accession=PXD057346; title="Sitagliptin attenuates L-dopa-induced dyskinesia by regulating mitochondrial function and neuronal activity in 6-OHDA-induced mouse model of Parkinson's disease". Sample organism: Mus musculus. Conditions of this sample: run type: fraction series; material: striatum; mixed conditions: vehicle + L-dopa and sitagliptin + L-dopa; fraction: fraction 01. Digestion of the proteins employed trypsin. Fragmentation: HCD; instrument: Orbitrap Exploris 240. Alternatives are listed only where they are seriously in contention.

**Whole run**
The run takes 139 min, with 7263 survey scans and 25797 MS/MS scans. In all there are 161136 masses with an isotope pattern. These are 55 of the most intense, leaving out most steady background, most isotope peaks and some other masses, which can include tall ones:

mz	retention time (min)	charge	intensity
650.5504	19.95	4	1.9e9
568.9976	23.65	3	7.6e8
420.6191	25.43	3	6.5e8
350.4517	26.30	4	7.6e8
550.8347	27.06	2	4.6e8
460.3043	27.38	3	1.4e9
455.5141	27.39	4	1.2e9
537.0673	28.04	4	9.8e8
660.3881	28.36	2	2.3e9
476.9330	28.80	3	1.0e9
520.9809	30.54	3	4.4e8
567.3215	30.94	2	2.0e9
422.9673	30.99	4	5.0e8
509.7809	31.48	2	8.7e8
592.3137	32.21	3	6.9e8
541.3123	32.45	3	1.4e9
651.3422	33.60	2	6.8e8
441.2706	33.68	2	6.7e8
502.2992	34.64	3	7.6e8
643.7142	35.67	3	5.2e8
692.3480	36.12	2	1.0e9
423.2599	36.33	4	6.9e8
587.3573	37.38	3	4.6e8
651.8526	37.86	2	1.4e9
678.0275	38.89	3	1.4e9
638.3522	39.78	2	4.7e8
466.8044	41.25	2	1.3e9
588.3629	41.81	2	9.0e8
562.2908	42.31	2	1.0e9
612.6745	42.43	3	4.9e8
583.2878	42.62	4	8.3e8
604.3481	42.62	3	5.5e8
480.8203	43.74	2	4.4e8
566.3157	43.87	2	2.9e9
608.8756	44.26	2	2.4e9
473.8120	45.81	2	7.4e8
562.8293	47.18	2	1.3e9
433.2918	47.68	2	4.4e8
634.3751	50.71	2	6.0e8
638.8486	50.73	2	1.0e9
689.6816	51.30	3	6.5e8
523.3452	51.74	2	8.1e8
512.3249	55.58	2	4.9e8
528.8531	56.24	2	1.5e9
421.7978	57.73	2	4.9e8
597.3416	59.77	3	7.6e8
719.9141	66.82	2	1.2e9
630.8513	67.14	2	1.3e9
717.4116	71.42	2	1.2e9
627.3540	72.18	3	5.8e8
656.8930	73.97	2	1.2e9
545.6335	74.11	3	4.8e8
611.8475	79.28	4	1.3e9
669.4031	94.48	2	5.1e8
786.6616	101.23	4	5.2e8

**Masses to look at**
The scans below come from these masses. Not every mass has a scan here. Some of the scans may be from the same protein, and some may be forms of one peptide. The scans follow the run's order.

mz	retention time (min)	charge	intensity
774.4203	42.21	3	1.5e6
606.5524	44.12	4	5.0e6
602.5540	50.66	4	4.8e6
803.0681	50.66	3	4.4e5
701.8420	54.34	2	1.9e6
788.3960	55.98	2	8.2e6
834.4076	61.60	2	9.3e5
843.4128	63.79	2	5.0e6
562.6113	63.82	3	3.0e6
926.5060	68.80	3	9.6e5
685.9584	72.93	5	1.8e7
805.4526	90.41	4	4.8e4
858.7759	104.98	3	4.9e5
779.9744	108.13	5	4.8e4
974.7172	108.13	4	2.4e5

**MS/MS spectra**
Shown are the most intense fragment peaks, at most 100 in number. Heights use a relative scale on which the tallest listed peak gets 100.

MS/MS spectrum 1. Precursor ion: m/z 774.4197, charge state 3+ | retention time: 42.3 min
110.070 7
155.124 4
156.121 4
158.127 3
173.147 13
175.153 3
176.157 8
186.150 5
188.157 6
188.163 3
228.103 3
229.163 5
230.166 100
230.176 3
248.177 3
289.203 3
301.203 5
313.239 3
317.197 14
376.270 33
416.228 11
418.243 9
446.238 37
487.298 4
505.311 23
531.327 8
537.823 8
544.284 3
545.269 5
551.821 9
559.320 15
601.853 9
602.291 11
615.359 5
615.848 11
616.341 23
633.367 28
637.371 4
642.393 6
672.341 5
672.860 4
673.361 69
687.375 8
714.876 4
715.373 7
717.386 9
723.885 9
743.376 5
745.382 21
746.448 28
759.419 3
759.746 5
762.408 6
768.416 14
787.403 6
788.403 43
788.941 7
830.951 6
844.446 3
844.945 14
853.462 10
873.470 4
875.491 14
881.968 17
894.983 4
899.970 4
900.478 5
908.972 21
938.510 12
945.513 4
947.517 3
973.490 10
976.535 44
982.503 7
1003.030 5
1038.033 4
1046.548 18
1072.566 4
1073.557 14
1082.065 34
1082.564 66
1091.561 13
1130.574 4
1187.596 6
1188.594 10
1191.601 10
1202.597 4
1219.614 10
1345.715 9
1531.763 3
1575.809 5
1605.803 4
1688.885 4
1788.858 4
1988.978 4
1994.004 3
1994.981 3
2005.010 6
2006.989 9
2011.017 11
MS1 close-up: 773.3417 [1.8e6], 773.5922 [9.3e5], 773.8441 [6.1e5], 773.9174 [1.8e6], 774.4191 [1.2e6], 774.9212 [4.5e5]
Match: (tmt)-SEIGEK(tmt)QDTELQEK(tmt)
Posterior probability: 0.99
Close rivals: nothing close
Fragment matches: 376.270 = y1, 505.311 = y2, 633.367 = y3, 746.448 = y4, 875.491 = y5, 976.535 = y6, 1091.561 = y7, 1219.614 = y8, 788.941 = y9^2+, 853.462 = y10^2+, 881.968 = y11^2+, 938.510 = y12^2+, 1003.030 = y13^2+, 317.197 = b1, 446.238 = b2, 559.320 = b3, 616.341 = b4, 745.382 = b5, 551.821 = b6^2+, 615.848 = b7^2+, 1345.715 = b8, 673.361 = b8^2+, 723.885 = b9^2+, 1575.809 = b10, 788.403 = b10^2+, 1688.885 = b11, 844.945 = b11^2+, 908.972 = b12^2+, 973.490 = b13^2+, 487.298 = y2-18, 615.359 = y3-18, 1073.557 = y7-18, 1202.597 = y8-17, 714.876 = b9-18^2+, 715.373 = b9-17^2+, 899.970 = b12-18^2+, 289.203 = a1, 418.243 = a2, 531.327 = a3, 717.386 = a5, 768.416 = precursor-18^3+, 230.166 = whole tag, 900.478 = b12-18^2+ M+1

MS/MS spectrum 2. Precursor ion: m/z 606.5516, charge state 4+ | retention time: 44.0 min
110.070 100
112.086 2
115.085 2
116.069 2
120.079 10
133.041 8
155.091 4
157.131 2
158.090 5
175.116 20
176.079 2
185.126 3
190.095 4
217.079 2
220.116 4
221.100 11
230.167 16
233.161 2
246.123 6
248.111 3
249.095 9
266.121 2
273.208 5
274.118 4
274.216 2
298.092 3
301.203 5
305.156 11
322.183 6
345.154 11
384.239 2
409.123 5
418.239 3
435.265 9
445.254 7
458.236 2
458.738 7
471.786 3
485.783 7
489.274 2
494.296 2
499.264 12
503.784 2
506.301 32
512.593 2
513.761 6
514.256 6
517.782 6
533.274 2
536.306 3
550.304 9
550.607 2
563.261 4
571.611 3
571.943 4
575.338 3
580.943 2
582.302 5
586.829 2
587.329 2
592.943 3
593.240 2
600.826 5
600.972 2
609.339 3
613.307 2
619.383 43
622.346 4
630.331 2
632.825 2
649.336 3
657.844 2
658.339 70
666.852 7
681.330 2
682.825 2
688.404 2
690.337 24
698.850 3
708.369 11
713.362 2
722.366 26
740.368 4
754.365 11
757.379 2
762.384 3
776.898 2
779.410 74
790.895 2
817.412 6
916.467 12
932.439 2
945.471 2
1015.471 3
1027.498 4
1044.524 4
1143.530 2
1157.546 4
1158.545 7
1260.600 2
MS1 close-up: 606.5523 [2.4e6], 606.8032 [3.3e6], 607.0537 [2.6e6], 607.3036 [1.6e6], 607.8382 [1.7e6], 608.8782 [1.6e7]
Match: (tmt)-AM(ox)DNK(tmt)ETDQHC(cam)LALFR
Posterior probability: 0.99
Close rivals: nothing close
Fragment matches: 175.116 = y1, 322.183 = y2, 435.265 = y3, 506.301 = y4, 619.383 = y5, 779.410 = y6, 916.467 = y7, 458.738 = y7^2+, 1044.524 = y8, 1260.600 = y10, 301.203 = b1, 563.261 = b3, 517.782 = b5^2+, 582.302 = b6^2+, 632.825 = b7^2+, 690.337 = b8^2+, 754.365 = b9^2+, 158.090 = y1-17, 305.156 = y2-17, 418.239 = y3-17, 489.274 = y4-17, 762.384 = y6-17, 1027.498 = y8-17, 514.256 = y8-17^2+, 384.239 = b2-64, 499.264 = b3-64, 613.307 = b4-64, 681.330 = b8-18^2+, 273.208 = a1, 157.131 = int(LA-28), 185.126 = int(LA), 217.079 = int(TD), 246.123 = int(C(cam)L-28), 266.121 = int(QH), 274.118 = int(C(cam)L), 298.092 = int(HC(cam)), 345.154 = int(C(cam)LA), 458.236 = int(C(cam)LAL), 587.329 = int(DNK(tmt)), 110.070 = imm H, 112.086 = imm R-17, 120.079 = imm F, 133.041 = imm C(cam), 230.167 = whole tag

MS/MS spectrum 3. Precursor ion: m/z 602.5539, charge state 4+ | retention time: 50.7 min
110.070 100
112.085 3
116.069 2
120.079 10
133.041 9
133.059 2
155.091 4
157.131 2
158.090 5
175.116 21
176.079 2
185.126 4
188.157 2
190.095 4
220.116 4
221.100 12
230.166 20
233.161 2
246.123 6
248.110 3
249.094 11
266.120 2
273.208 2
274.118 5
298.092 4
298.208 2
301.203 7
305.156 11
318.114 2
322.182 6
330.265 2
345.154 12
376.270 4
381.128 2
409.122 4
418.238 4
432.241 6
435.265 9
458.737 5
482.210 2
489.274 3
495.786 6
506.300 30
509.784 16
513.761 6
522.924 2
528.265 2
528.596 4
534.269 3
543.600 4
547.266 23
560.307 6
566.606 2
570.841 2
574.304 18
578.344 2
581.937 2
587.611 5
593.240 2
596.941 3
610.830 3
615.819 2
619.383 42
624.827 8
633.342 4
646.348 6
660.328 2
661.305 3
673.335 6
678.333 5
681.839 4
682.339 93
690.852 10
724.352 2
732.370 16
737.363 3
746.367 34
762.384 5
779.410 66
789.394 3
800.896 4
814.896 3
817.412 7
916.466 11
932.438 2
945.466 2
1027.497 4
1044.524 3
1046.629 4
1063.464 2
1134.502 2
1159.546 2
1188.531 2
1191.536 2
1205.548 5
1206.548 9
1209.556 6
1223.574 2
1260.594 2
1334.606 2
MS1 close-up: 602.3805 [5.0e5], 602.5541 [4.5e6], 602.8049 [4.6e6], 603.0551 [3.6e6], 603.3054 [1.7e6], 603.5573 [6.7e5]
Against scan 2, the neutral mass is about 15.99 Da lighter. The peaks in common include scan 2's y3, y4, y5, y6, y7, y7^2+, y8 and y10. Moved by the same mass, divided by the ion's charge: scan 2's b3 to 547.266, b5^2+ to 509.784, b6^2+ to 574.304, b7^2+ to 624.827, b8^2+ to 682.339.
Match: (tmt)-AMDNK(tmt)ETDQHC(cam)LALFR
Posterior probability: 0.99
Close rivals: nothing close
Fragment matches: 175.116 = y1, 322.182 = y2, 435.265 = y3, 506.300 = y4, 619.383 = y5, 779.410 = y6, 916.466 = y7, 458.737 = y7^2+, 1044.524 = y8, 1159.546 = y9, 1260.594 = y10, 301.203 = b1, 432.241 = b2, 547.266 = b3, 661.305 = b4, 509.784 = b5^2+, 574.304 = b6^2+, 624.827 = b7^2+, 682.339 = b8^2+, 746.367 = b9^2+, 814.896 = b10^2+, 543.600 = b10^3+, 596.941 = b11^3+, 158.090 = y1-17, 305.156 = y2-17, 418.238 = y3-17, 489.274 = y4-17, 762.384 = y6-17, 1027.497 = y8-17, 615.819 = b7-18^2+, 673.335 = b8-18^2+, 737.363 = b9-18^2+, 273.208 = a1, 157.131 = int(LA-28), 185.126 = int(LA), 246.123 = int(C(cam)L-28), 266.120 = int(QH), 274.118 = int(C(cam)L), 298.092 = int(HC(cam)), 298.208 = int(LAL), 345.154 = int(C(cam)LA), 482.210 = int(HC(cam)LA), 110.070 = imm H, 112.085 = imm R-17, 120.079 = imm F, 133.041 = imm C(cam), 230.166 = whole tag

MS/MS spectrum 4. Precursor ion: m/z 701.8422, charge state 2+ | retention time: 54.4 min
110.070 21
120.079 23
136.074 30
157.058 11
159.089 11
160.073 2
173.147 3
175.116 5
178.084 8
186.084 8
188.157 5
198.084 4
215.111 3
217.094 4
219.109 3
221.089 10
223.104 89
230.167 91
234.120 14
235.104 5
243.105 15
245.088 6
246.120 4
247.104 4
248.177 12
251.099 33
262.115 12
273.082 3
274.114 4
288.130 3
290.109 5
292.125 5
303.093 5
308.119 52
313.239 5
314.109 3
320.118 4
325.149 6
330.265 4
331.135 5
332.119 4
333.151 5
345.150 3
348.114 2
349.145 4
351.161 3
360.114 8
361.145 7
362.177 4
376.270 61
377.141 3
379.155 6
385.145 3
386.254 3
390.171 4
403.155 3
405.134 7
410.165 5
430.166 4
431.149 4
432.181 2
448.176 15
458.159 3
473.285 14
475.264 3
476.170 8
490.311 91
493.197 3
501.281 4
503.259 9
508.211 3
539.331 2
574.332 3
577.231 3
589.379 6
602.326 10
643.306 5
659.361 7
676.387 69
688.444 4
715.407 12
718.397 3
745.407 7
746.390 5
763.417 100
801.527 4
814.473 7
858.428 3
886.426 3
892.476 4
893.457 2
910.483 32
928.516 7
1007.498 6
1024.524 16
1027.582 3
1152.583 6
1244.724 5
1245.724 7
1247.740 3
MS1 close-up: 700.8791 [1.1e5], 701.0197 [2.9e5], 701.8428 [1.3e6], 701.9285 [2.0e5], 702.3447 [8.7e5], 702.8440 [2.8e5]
Match: SYGANFSWNK(tmt)
Posterior probability: 0.99
Close rivals: nothing close
Fragment matches: 376.270 = y1, 490.311 = y2, 676.387 = y3, 763.417 = y4, 910.483 = y5, 1024.524 = y6, 1152.583 = y8, 251.099 = b2, 308.119 = b3, 379.155 = b4, 493.197 = b5, 473.285 = y2-17, 659.361 = y3-17, 745.407 = y4-18, 746.390 = y4-17, 892.476 = y5-18, 893.457 = y5-17, 1007.498 = y6-17, 290.109 = b3-18, 361.145 = b4-18, 476.170 = b5-17, 223.104 = a2, 351.161 = a4, 186.084 = int(AN), 217.094 = int(FS-18), 221.089 = int(YG), 234.120 = int(NF-28), 235.104 = int(FS), 243.105 = int(GAN), 246.120 = int(SW-28), 262.115 = int(NF), 274.114 = int(SW), 292.125 = int(YGA), 331.135 = int(NFS-18), 333.151 = int(ANF), 349.145 = int(NFS), 390.171 = int(GANF), 120.079 = imm F, 136.074 = imm Y, 159.089 = imm W, 230.167 = whole tag

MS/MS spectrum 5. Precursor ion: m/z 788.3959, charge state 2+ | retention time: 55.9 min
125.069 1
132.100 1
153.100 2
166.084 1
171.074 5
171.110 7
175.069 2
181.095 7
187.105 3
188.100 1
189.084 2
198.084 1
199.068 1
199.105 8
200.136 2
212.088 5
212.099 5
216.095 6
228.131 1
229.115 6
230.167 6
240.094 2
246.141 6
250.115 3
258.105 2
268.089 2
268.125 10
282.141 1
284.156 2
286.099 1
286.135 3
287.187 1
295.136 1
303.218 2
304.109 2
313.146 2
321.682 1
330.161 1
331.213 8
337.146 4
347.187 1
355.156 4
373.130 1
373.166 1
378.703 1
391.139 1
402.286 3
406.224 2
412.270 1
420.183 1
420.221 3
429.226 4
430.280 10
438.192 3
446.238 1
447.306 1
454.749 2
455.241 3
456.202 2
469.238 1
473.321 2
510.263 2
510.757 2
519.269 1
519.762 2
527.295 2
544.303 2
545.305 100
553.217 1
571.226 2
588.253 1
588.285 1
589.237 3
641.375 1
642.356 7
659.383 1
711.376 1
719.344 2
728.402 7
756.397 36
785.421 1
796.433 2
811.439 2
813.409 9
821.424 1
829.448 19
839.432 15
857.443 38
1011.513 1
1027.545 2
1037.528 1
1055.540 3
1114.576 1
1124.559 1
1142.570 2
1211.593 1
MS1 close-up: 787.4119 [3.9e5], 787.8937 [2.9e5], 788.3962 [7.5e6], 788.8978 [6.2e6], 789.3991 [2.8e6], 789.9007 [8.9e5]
Match: (tmt)-TVDPNTPTSSTNL
Posterior probability: 0.99
Close rivals: nothing close
Fragment matches: 132.100 = y1, 246.141 = y2, 347.187 = y3, 719.344 = y7, 331.213 = b1, 430.280 = b2, 545.305 = b3, 642.356 = b4, 756.397 = b5, 857.443 = b6, 1055.540 = b8, 1142.570 = b9, 228.131 = y2-18, 229.115 = y2-17, 330.161 = y3-17, 412.270 = b2-18, 527.295 = b3-18, 839.432 = b6-18, 1037.528 = b8-18, 1124.559 = b9-18, 1211.593 = b10-18, 303.218 = a1, 402.286 = a2, 728.402 = a5, 829.448 = a6, 1027.545 = a8, 1114.576 = a9, 171.074 = int(TS-18), 171.110 = int(TP-28), 175.069 = int(SS), 181.095 = int(TP-18), 188.100 = int(NT-28), 189.084 = int(TS), 198.084 = int(NT-18), 199.105 = int(TP), 212.099 = int(PN), 216.095 = int(NT), 268.125 = int(PTS-18), 286.135 = int(PTS), 295.136 = int(PNT-18), 313.146 = int(PNT), 373.166 = int(PTSS), 588.253 = int(PTSSTN), 230.167 = whole tag

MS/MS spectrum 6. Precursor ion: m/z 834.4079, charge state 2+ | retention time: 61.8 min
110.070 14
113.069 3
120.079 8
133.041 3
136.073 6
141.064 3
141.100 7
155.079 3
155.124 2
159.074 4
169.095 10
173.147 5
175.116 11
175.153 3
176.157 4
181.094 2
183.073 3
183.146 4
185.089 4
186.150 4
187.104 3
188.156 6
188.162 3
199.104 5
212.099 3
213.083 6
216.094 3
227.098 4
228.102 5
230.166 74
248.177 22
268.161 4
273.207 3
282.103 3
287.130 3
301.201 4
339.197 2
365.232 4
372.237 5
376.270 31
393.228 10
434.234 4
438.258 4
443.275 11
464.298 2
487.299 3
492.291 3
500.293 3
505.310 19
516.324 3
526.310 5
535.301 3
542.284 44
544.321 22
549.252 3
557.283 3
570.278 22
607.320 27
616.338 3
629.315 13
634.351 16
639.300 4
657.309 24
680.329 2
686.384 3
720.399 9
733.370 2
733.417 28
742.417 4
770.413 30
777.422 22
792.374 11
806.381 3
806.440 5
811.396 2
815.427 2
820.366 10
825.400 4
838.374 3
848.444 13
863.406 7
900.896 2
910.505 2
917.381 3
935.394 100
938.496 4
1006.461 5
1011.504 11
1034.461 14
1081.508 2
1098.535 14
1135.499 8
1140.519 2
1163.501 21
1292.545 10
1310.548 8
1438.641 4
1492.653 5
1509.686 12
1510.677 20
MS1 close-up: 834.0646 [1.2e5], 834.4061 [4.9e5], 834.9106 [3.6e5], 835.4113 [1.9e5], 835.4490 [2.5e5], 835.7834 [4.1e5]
Match: (tmt)-N(-nh3)GWSYDVEEK(tmt)
Posterior probability: 0.70
Close rivals: nothing close
Fragment matches: 376.270 = y1, 505.310 = y2, 634.351 = y3, 733.417 = y4, 848.444 = y5, 1011.504 = y6, 1098.535 = y7, 570.278 = b3, 657.309 = b4, 820.366 = b5, 935.394 = b6, 1034.461 = b7, 1163.501 = b8, 1292.545 = b9, 487.299 = y2-18, 616.338 = y3-18, 1081.508 = y7-17, 639.300 = b4-18, 917.381 = b6-18, 542.284 = a3, 629.315 = a4, 792.374 = a5, 1006.461 = a7, 825.400 = precursor-18^2+, 136.073 = imm Y, 230.166 = whole tag

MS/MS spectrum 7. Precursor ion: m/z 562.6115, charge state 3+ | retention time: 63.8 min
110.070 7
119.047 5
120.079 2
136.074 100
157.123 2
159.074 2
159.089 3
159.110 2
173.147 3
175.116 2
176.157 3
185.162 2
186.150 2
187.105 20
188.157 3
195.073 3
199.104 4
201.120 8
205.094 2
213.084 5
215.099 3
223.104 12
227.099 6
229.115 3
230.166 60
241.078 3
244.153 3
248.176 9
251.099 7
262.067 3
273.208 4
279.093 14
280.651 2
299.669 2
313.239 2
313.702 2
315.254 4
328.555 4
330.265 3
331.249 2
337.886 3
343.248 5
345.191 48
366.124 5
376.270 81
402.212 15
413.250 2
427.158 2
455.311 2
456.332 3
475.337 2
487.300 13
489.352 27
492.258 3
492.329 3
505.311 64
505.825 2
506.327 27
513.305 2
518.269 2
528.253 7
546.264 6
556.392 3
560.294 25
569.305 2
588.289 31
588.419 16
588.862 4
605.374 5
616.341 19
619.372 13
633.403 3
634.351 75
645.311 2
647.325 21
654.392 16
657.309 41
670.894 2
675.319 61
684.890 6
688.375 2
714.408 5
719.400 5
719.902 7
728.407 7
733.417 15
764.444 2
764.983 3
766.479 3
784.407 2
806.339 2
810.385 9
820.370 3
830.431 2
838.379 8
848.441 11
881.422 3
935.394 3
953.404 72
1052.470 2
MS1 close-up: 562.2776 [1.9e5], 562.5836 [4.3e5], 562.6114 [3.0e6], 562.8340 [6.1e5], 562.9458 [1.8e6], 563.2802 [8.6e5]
Match: (tmt)-N(deam)GWSYDVEEK(tmt)
Posterior probability: 0.99
Close rivals: nothing close
Fragment matches: 376.270 = y1, 505.311 = y2, 634.351 = y3, 733.417 = y4, 848.441 = y5, 345.191 = b1, 402.212 = b2, 588.289 = b3, 675.319 = b4, 838.379 = b5, 953.404 = b6, 1052.470 = b7, 487.300 = y2-18, 244.153 = y2-18^2+, 616.341 = y3-18, 830.431 = y5-18, 657.309 = b4-18, 820.370 = b5-18, 935.394 = b6-18, 560.294 = a3, 647.325 = a4, 810.385 = a5, 187.105 = int(DV-28), 201.120 = int(VE-28), 215.099 = int(DV), 223.104 = int(SY-28), 229.115 = int(VE), 251.099 = int(SY), 279.093 = int(YD), 366.124 = int(SYD), 136.074 = imm Y, 159.089 = imm W, 230.166 = whole tag

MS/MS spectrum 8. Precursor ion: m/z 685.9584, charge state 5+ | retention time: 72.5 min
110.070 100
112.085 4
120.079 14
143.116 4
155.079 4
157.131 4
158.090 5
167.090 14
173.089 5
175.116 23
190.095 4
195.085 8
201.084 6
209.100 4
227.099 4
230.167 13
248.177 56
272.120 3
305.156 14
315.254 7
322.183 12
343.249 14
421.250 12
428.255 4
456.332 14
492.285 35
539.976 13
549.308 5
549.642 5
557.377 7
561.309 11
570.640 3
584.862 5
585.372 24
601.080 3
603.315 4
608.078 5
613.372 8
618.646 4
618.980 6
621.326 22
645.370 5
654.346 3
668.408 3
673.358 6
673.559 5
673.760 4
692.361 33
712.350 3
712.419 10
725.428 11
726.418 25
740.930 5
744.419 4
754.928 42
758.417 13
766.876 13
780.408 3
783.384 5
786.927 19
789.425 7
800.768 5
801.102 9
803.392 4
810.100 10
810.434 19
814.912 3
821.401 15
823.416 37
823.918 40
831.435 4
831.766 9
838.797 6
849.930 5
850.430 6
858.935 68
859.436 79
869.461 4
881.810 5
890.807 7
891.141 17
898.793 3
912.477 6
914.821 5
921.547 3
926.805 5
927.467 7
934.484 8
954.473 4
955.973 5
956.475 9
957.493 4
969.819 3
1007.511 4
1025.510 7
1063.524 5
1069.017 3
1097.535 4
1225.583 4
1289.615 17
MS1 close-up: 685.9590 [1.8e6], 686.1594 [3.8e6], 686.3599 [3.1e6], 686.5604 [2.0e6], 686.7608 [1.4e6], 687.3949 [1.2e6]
Match: not identified

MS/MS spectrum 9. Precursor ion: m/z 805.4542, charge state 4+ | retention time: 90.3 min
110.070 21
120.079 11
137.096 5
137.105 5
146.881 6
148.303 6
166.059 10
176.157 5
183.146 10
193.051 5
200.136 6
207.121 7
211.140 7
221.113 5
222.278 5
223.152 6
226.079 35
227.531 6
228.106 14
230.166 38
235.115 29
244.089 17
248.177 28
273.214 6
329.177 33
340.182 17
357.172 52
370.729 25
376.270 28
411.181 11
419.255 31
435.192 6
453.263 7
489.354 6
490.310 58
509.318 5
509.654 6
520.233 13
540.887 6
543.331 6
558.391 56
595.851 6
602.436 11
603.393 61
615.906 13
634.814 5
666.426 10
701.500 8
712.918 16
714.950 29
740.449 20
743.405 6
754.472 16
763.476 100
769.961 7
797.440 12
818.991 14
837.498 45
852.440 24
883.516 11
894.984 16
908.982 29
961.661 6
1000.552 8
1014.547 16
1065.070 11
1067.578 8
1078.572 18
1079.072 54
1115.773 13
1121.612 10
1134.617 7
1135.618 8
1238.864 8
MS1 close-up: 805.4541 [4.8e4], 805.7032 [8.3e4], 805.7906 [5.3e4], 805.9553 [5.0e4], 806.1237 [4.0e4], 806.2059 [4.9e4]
Match: (tmt)-QGSFTIDK(tmt)PSSN(-nh3)IPIELIPHINK(tmt)
Posterior probability: 0.25
Close rivals: (tmt)-Q(-nh3)GSFTIDK(tmt)PSSNIPIELIPHINK(tmt) (prob. 0.10)
Positional isomers that this scan does not fully resolve.
Fragment matches for the first candidate: 376.270 = y1, 490.310 = y2, 603.393 = y3, 740.449 = y4, 370.729 = y4^2+, 837.498 = y5, 419.255 = y5^2+, 852.440 = b12^2+, 908.982 = b13^2+, 1078.572 = b16^2+, 340.182 = int(PIE), 453.263 = int(IPIE), 110.070 = imm H, 120.079 = imm F, 230.166 = whole tag

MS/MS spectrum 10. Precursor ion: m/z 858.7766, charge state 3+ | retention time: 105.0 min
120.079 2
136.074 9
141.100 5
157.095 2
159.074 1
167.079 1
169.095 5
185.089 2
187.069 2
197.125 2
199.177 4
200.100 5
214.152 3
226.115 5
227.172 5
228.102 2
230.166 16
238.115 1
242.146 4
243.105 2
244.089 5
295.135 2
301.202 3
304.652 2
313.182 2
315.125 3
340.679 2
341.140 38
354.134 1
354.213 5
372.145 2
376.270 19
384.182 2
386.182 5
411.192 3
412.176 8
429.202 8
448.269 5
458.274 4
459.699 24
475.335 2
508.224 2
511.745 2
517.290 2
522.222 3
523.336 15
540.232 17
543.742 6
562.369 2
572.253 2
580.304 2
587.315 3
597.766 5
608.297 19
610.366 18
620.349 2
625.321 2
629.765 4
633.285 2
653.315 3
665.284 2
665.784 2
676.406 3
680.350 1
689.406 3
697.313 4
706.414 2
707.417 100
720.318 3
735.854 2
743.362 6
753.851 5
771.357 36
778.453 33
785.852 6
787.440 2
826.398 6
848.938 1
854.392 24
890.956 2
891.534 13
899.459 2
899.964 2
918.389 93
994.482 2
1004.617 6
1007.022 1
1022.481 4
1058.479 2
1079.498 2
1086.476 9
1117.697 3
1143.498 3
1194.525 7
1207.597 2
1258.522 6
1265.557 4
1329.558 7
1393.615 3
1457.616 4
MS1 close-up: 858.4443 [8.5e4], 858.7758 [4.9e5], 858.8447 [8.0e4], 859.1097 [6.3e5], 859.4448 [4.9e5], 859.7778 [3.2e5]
Match: (tmt)-AFC(cam)YM(ox)PAGDAQLLLAPSFK(tmt)
Posterior probability: 0.99
Close rivals: nothing close
Fragment matches: 376.270 = y1, 523.336 = y2, 610.366 = y3, 707.417 = y4, 354.213 = y4^2+, 778.453 = y5, 891.534 = y6, 1004.617 = y7, 1117.697 = y8, 301.202 = b1, 448.269 = b2, 608.297 = b3, 771.357 = b4, 918.389 = b5, 1086.476 = b7, 1143.498 = b8, 1258.522 = b9, 1329.558 = b10, 1457.616 = b11, 689.406 = y4-18, 854.392 = b5-64, 1022.481 = b7-64, 1079.498 = b8-64, 1194.525 = b9-64, 1265.557 = b10-64, 1393.615 = b11-64, 580.304 = a3, 743.362 = a4, 1058.479 = a7, 141.100 = int(PA-28), 157.095 = int(PS-28), 159.074 = int(DA-28), 167.079 = int(PS-18), 169.095 = int(PA), 185.089 = int(PS), 187.069 = int(DA), 199.177 = int(LL-28), 200.100 = int(AQ), 214.152 = int(QL-28), 226.115 = int(PAG), 227.172 = int(LL), 242.146 = int(QL), 244.089 = int(AGD), 313.182 = int(AQL), 315.125 = int(DAQ), 341.140 = int(PAGD), 372.145 = int(GDAQ), 412.176 = int(PAGDA), 540.232 = int(PAGDAQ), 120.079 = imm F, 136.074 = imm Y, 230.166 = whole tag

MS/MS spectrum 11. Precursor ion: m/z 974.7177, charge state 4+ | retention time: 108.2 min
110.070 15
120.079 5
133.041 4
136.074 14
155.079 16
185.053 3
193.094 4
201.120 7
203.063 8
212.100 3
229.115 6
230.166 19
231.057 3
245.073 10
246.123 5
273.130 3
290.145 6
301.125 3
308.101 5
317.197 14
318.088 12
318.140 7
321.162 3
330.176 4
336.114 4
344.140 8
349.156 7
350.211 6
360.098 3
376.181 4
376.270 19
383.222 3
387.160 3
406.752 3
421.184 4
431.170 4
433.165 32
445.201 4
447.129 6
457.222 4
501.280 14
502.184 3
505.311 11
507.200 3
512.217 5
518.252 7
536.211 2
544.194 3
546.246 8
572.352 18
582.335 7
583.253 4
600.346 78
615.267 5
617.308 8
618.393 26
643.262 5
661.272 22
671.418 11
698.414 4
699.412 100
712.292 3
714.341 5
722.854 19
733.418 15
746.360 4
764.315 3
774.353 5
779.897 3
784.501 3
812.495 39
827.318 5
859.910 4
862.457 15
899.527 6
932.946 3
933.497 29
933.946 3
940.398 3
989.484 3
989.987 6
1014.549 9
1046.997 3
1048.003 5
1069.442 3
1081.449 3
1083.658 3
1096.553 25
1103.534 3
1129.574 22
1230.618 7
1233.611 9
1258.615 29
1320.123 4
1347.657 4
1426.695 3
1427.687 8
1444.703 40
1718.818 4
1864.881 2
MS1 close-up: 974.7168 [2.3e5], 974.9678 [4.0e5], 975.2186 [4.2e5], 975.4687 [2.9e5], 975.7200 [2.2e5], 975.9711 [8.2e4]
Match: (tmt)-SPSVVISDDEPGYDLDLFC(cam)IPNHYAEDLEK(tmt)
Posterior probability: 0.99
Close rivals: nothing close
Fragment matches: 376.270 = y1, 505.311 = y2, 618.393 = y3, 733.418 = y4, 862.457 = y5, 933.497 = y6, 1096.553 = y7, 1233.611 = y8, 617.308 = y8^2+, 1347.657 = y9, 1444.703 = y10, 722.854 = y10^2+, 1864.881 = y13, 932.946 = y13^2+, 989.484 = y14^2+, 1046.997 = y15^2+, 1103.534 = y16^2+, 317.197 = b1, 501.280 = b3, 600.346 = b4, 699.412 = b5, 812.495 = b6, 899.527 = b7, 1014.549 = b8, 1129.574 = b9, 1258.615 = b10, 1426.695 = y10-18, 1427.687 = y10-17, 714.341 = y10-17^2+, 582.335 = b4-18, 572.352 = a4, 671.418 = a5, 784.501 = a6, 1230.618 = a10, 155.079 = int(PG), 185.053 = int(SD-18), 201.120 = int(IS), 203.063 = int(SD), 212.100 = int(PN), 229.115 = int(DL), 231.057 = int(DD), 245.073 = int(DE), 273.130 = int(HY-28), 301.125 = int(HY), 308.101 = int(FC(cam)), 318.088 = int(SDD), 318.140 = int(PGY), 336.114 = int(GYD), 344.140 = int(DLD), 349.156 = int(PNH), 360.098 = int(DDE), 376.181 = int(DLF), 383.222 = int(PSVV), 421.184 = int(LFC(cam)), 431.170 = int(ISDD), 433.165 = int(PGYD), 447.129 = int(SDDE), 457.222 = int(DLDL), 507.200 = int(YDLD), 512.217 = int(PNHY), 536.211 = int(DLFC(cam)), 546.246 = int(PGYDL), 583.253 = int(PNHYA), 661.272 = int(PGYDLD), 712.292 = int(PNHYAE), 110.070 = imm H, 120.079 = imm F, 133.041 = imm C(cam), 136.074 = imm Y, 230.166 = whole tag, 989.987 = y14^2+ M+1

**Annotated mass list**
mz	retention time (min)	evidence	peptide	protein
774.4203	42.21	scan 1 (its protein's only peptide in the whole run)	(tmt)-SEIGEK(tmt)QDTELQEK(tmt)	Cep170 (rests on one peptide)
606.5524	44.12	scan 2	(tmt)-AM(ox)DNK(tmt)ETDQHC(cam)LALFR	Cpt1c
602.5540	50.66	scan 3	(tmt)-AMDNK(tmt)ETDQHC(cam)LALFR	Cpt1c
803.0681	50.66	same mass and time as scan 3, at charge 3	(tmt)-AMDNK(tmt)ETDQHC(cam)LALFR	Cpt1c
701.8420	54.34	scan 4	SYGANFSWNK(tmt)	Ndufs4
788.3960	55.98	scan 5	(tmt)-TVDPNTPTSSTNL	Cpt1c
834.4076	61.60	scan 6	(tmt)-N(-nh3)GWSYDVEEK(tmt) (uncertain)	Ndufs4, if the peptide is right
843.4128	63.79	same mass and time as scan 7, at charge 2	(tmt)-N(deam)GWSYDVEEK(tmt)	Ndufs4
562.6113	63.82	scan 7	(tmt)-N(deam)GWSYDVEEK(tmt)	Ndufs4
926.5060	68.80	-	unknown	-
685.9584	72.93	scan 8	unknown	-
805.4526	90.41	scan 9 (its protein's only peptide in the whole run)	(tmt)-QGSFTIDK(tmt)PSSN(-nh3)IPIELIPHINK(tmt) (only a guess)	Cep170, if the peptide is right (rests on one peptide)
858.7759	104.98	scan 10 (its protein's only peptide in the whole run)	(tmt)-AFC(cam)YM(ox)PAGDAQLLLAPSFK(tmt)	Lgi3 (rests on one peptide)
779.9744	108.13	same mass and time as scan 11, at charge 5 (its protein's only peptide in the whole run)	(tmt)-SPSVVISDDEPGYDLDLFC(cam)IPNHYAEDLEK(tmt)	Hprt1 (rests on one peptide)
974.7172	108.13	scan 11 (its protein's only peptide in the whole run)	(tmt)-SPSVVISDDEPGYDLDLFC(cam)IPNHYAEDLEK(tmt)	Hprt1 (rests on one peptide)

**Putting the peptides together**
- Scans 2, 3 and 5: 2 peptides of Palmitoyl thioesterase CPT1C (Cpt1c, Q8BGD5). These scans cover residues 614-629 and 786-798 of its 798 residues.
- Scans 4 and 7: 2 peptides of NADH dehydrogenase [ubiquinone] iron-sulfur protein 4, mitochondrial (Ndufs4, Q9CXZ1). These scans cover residues 141-150 and 159-168 of its 175 residues. Scan 6 may belong here too.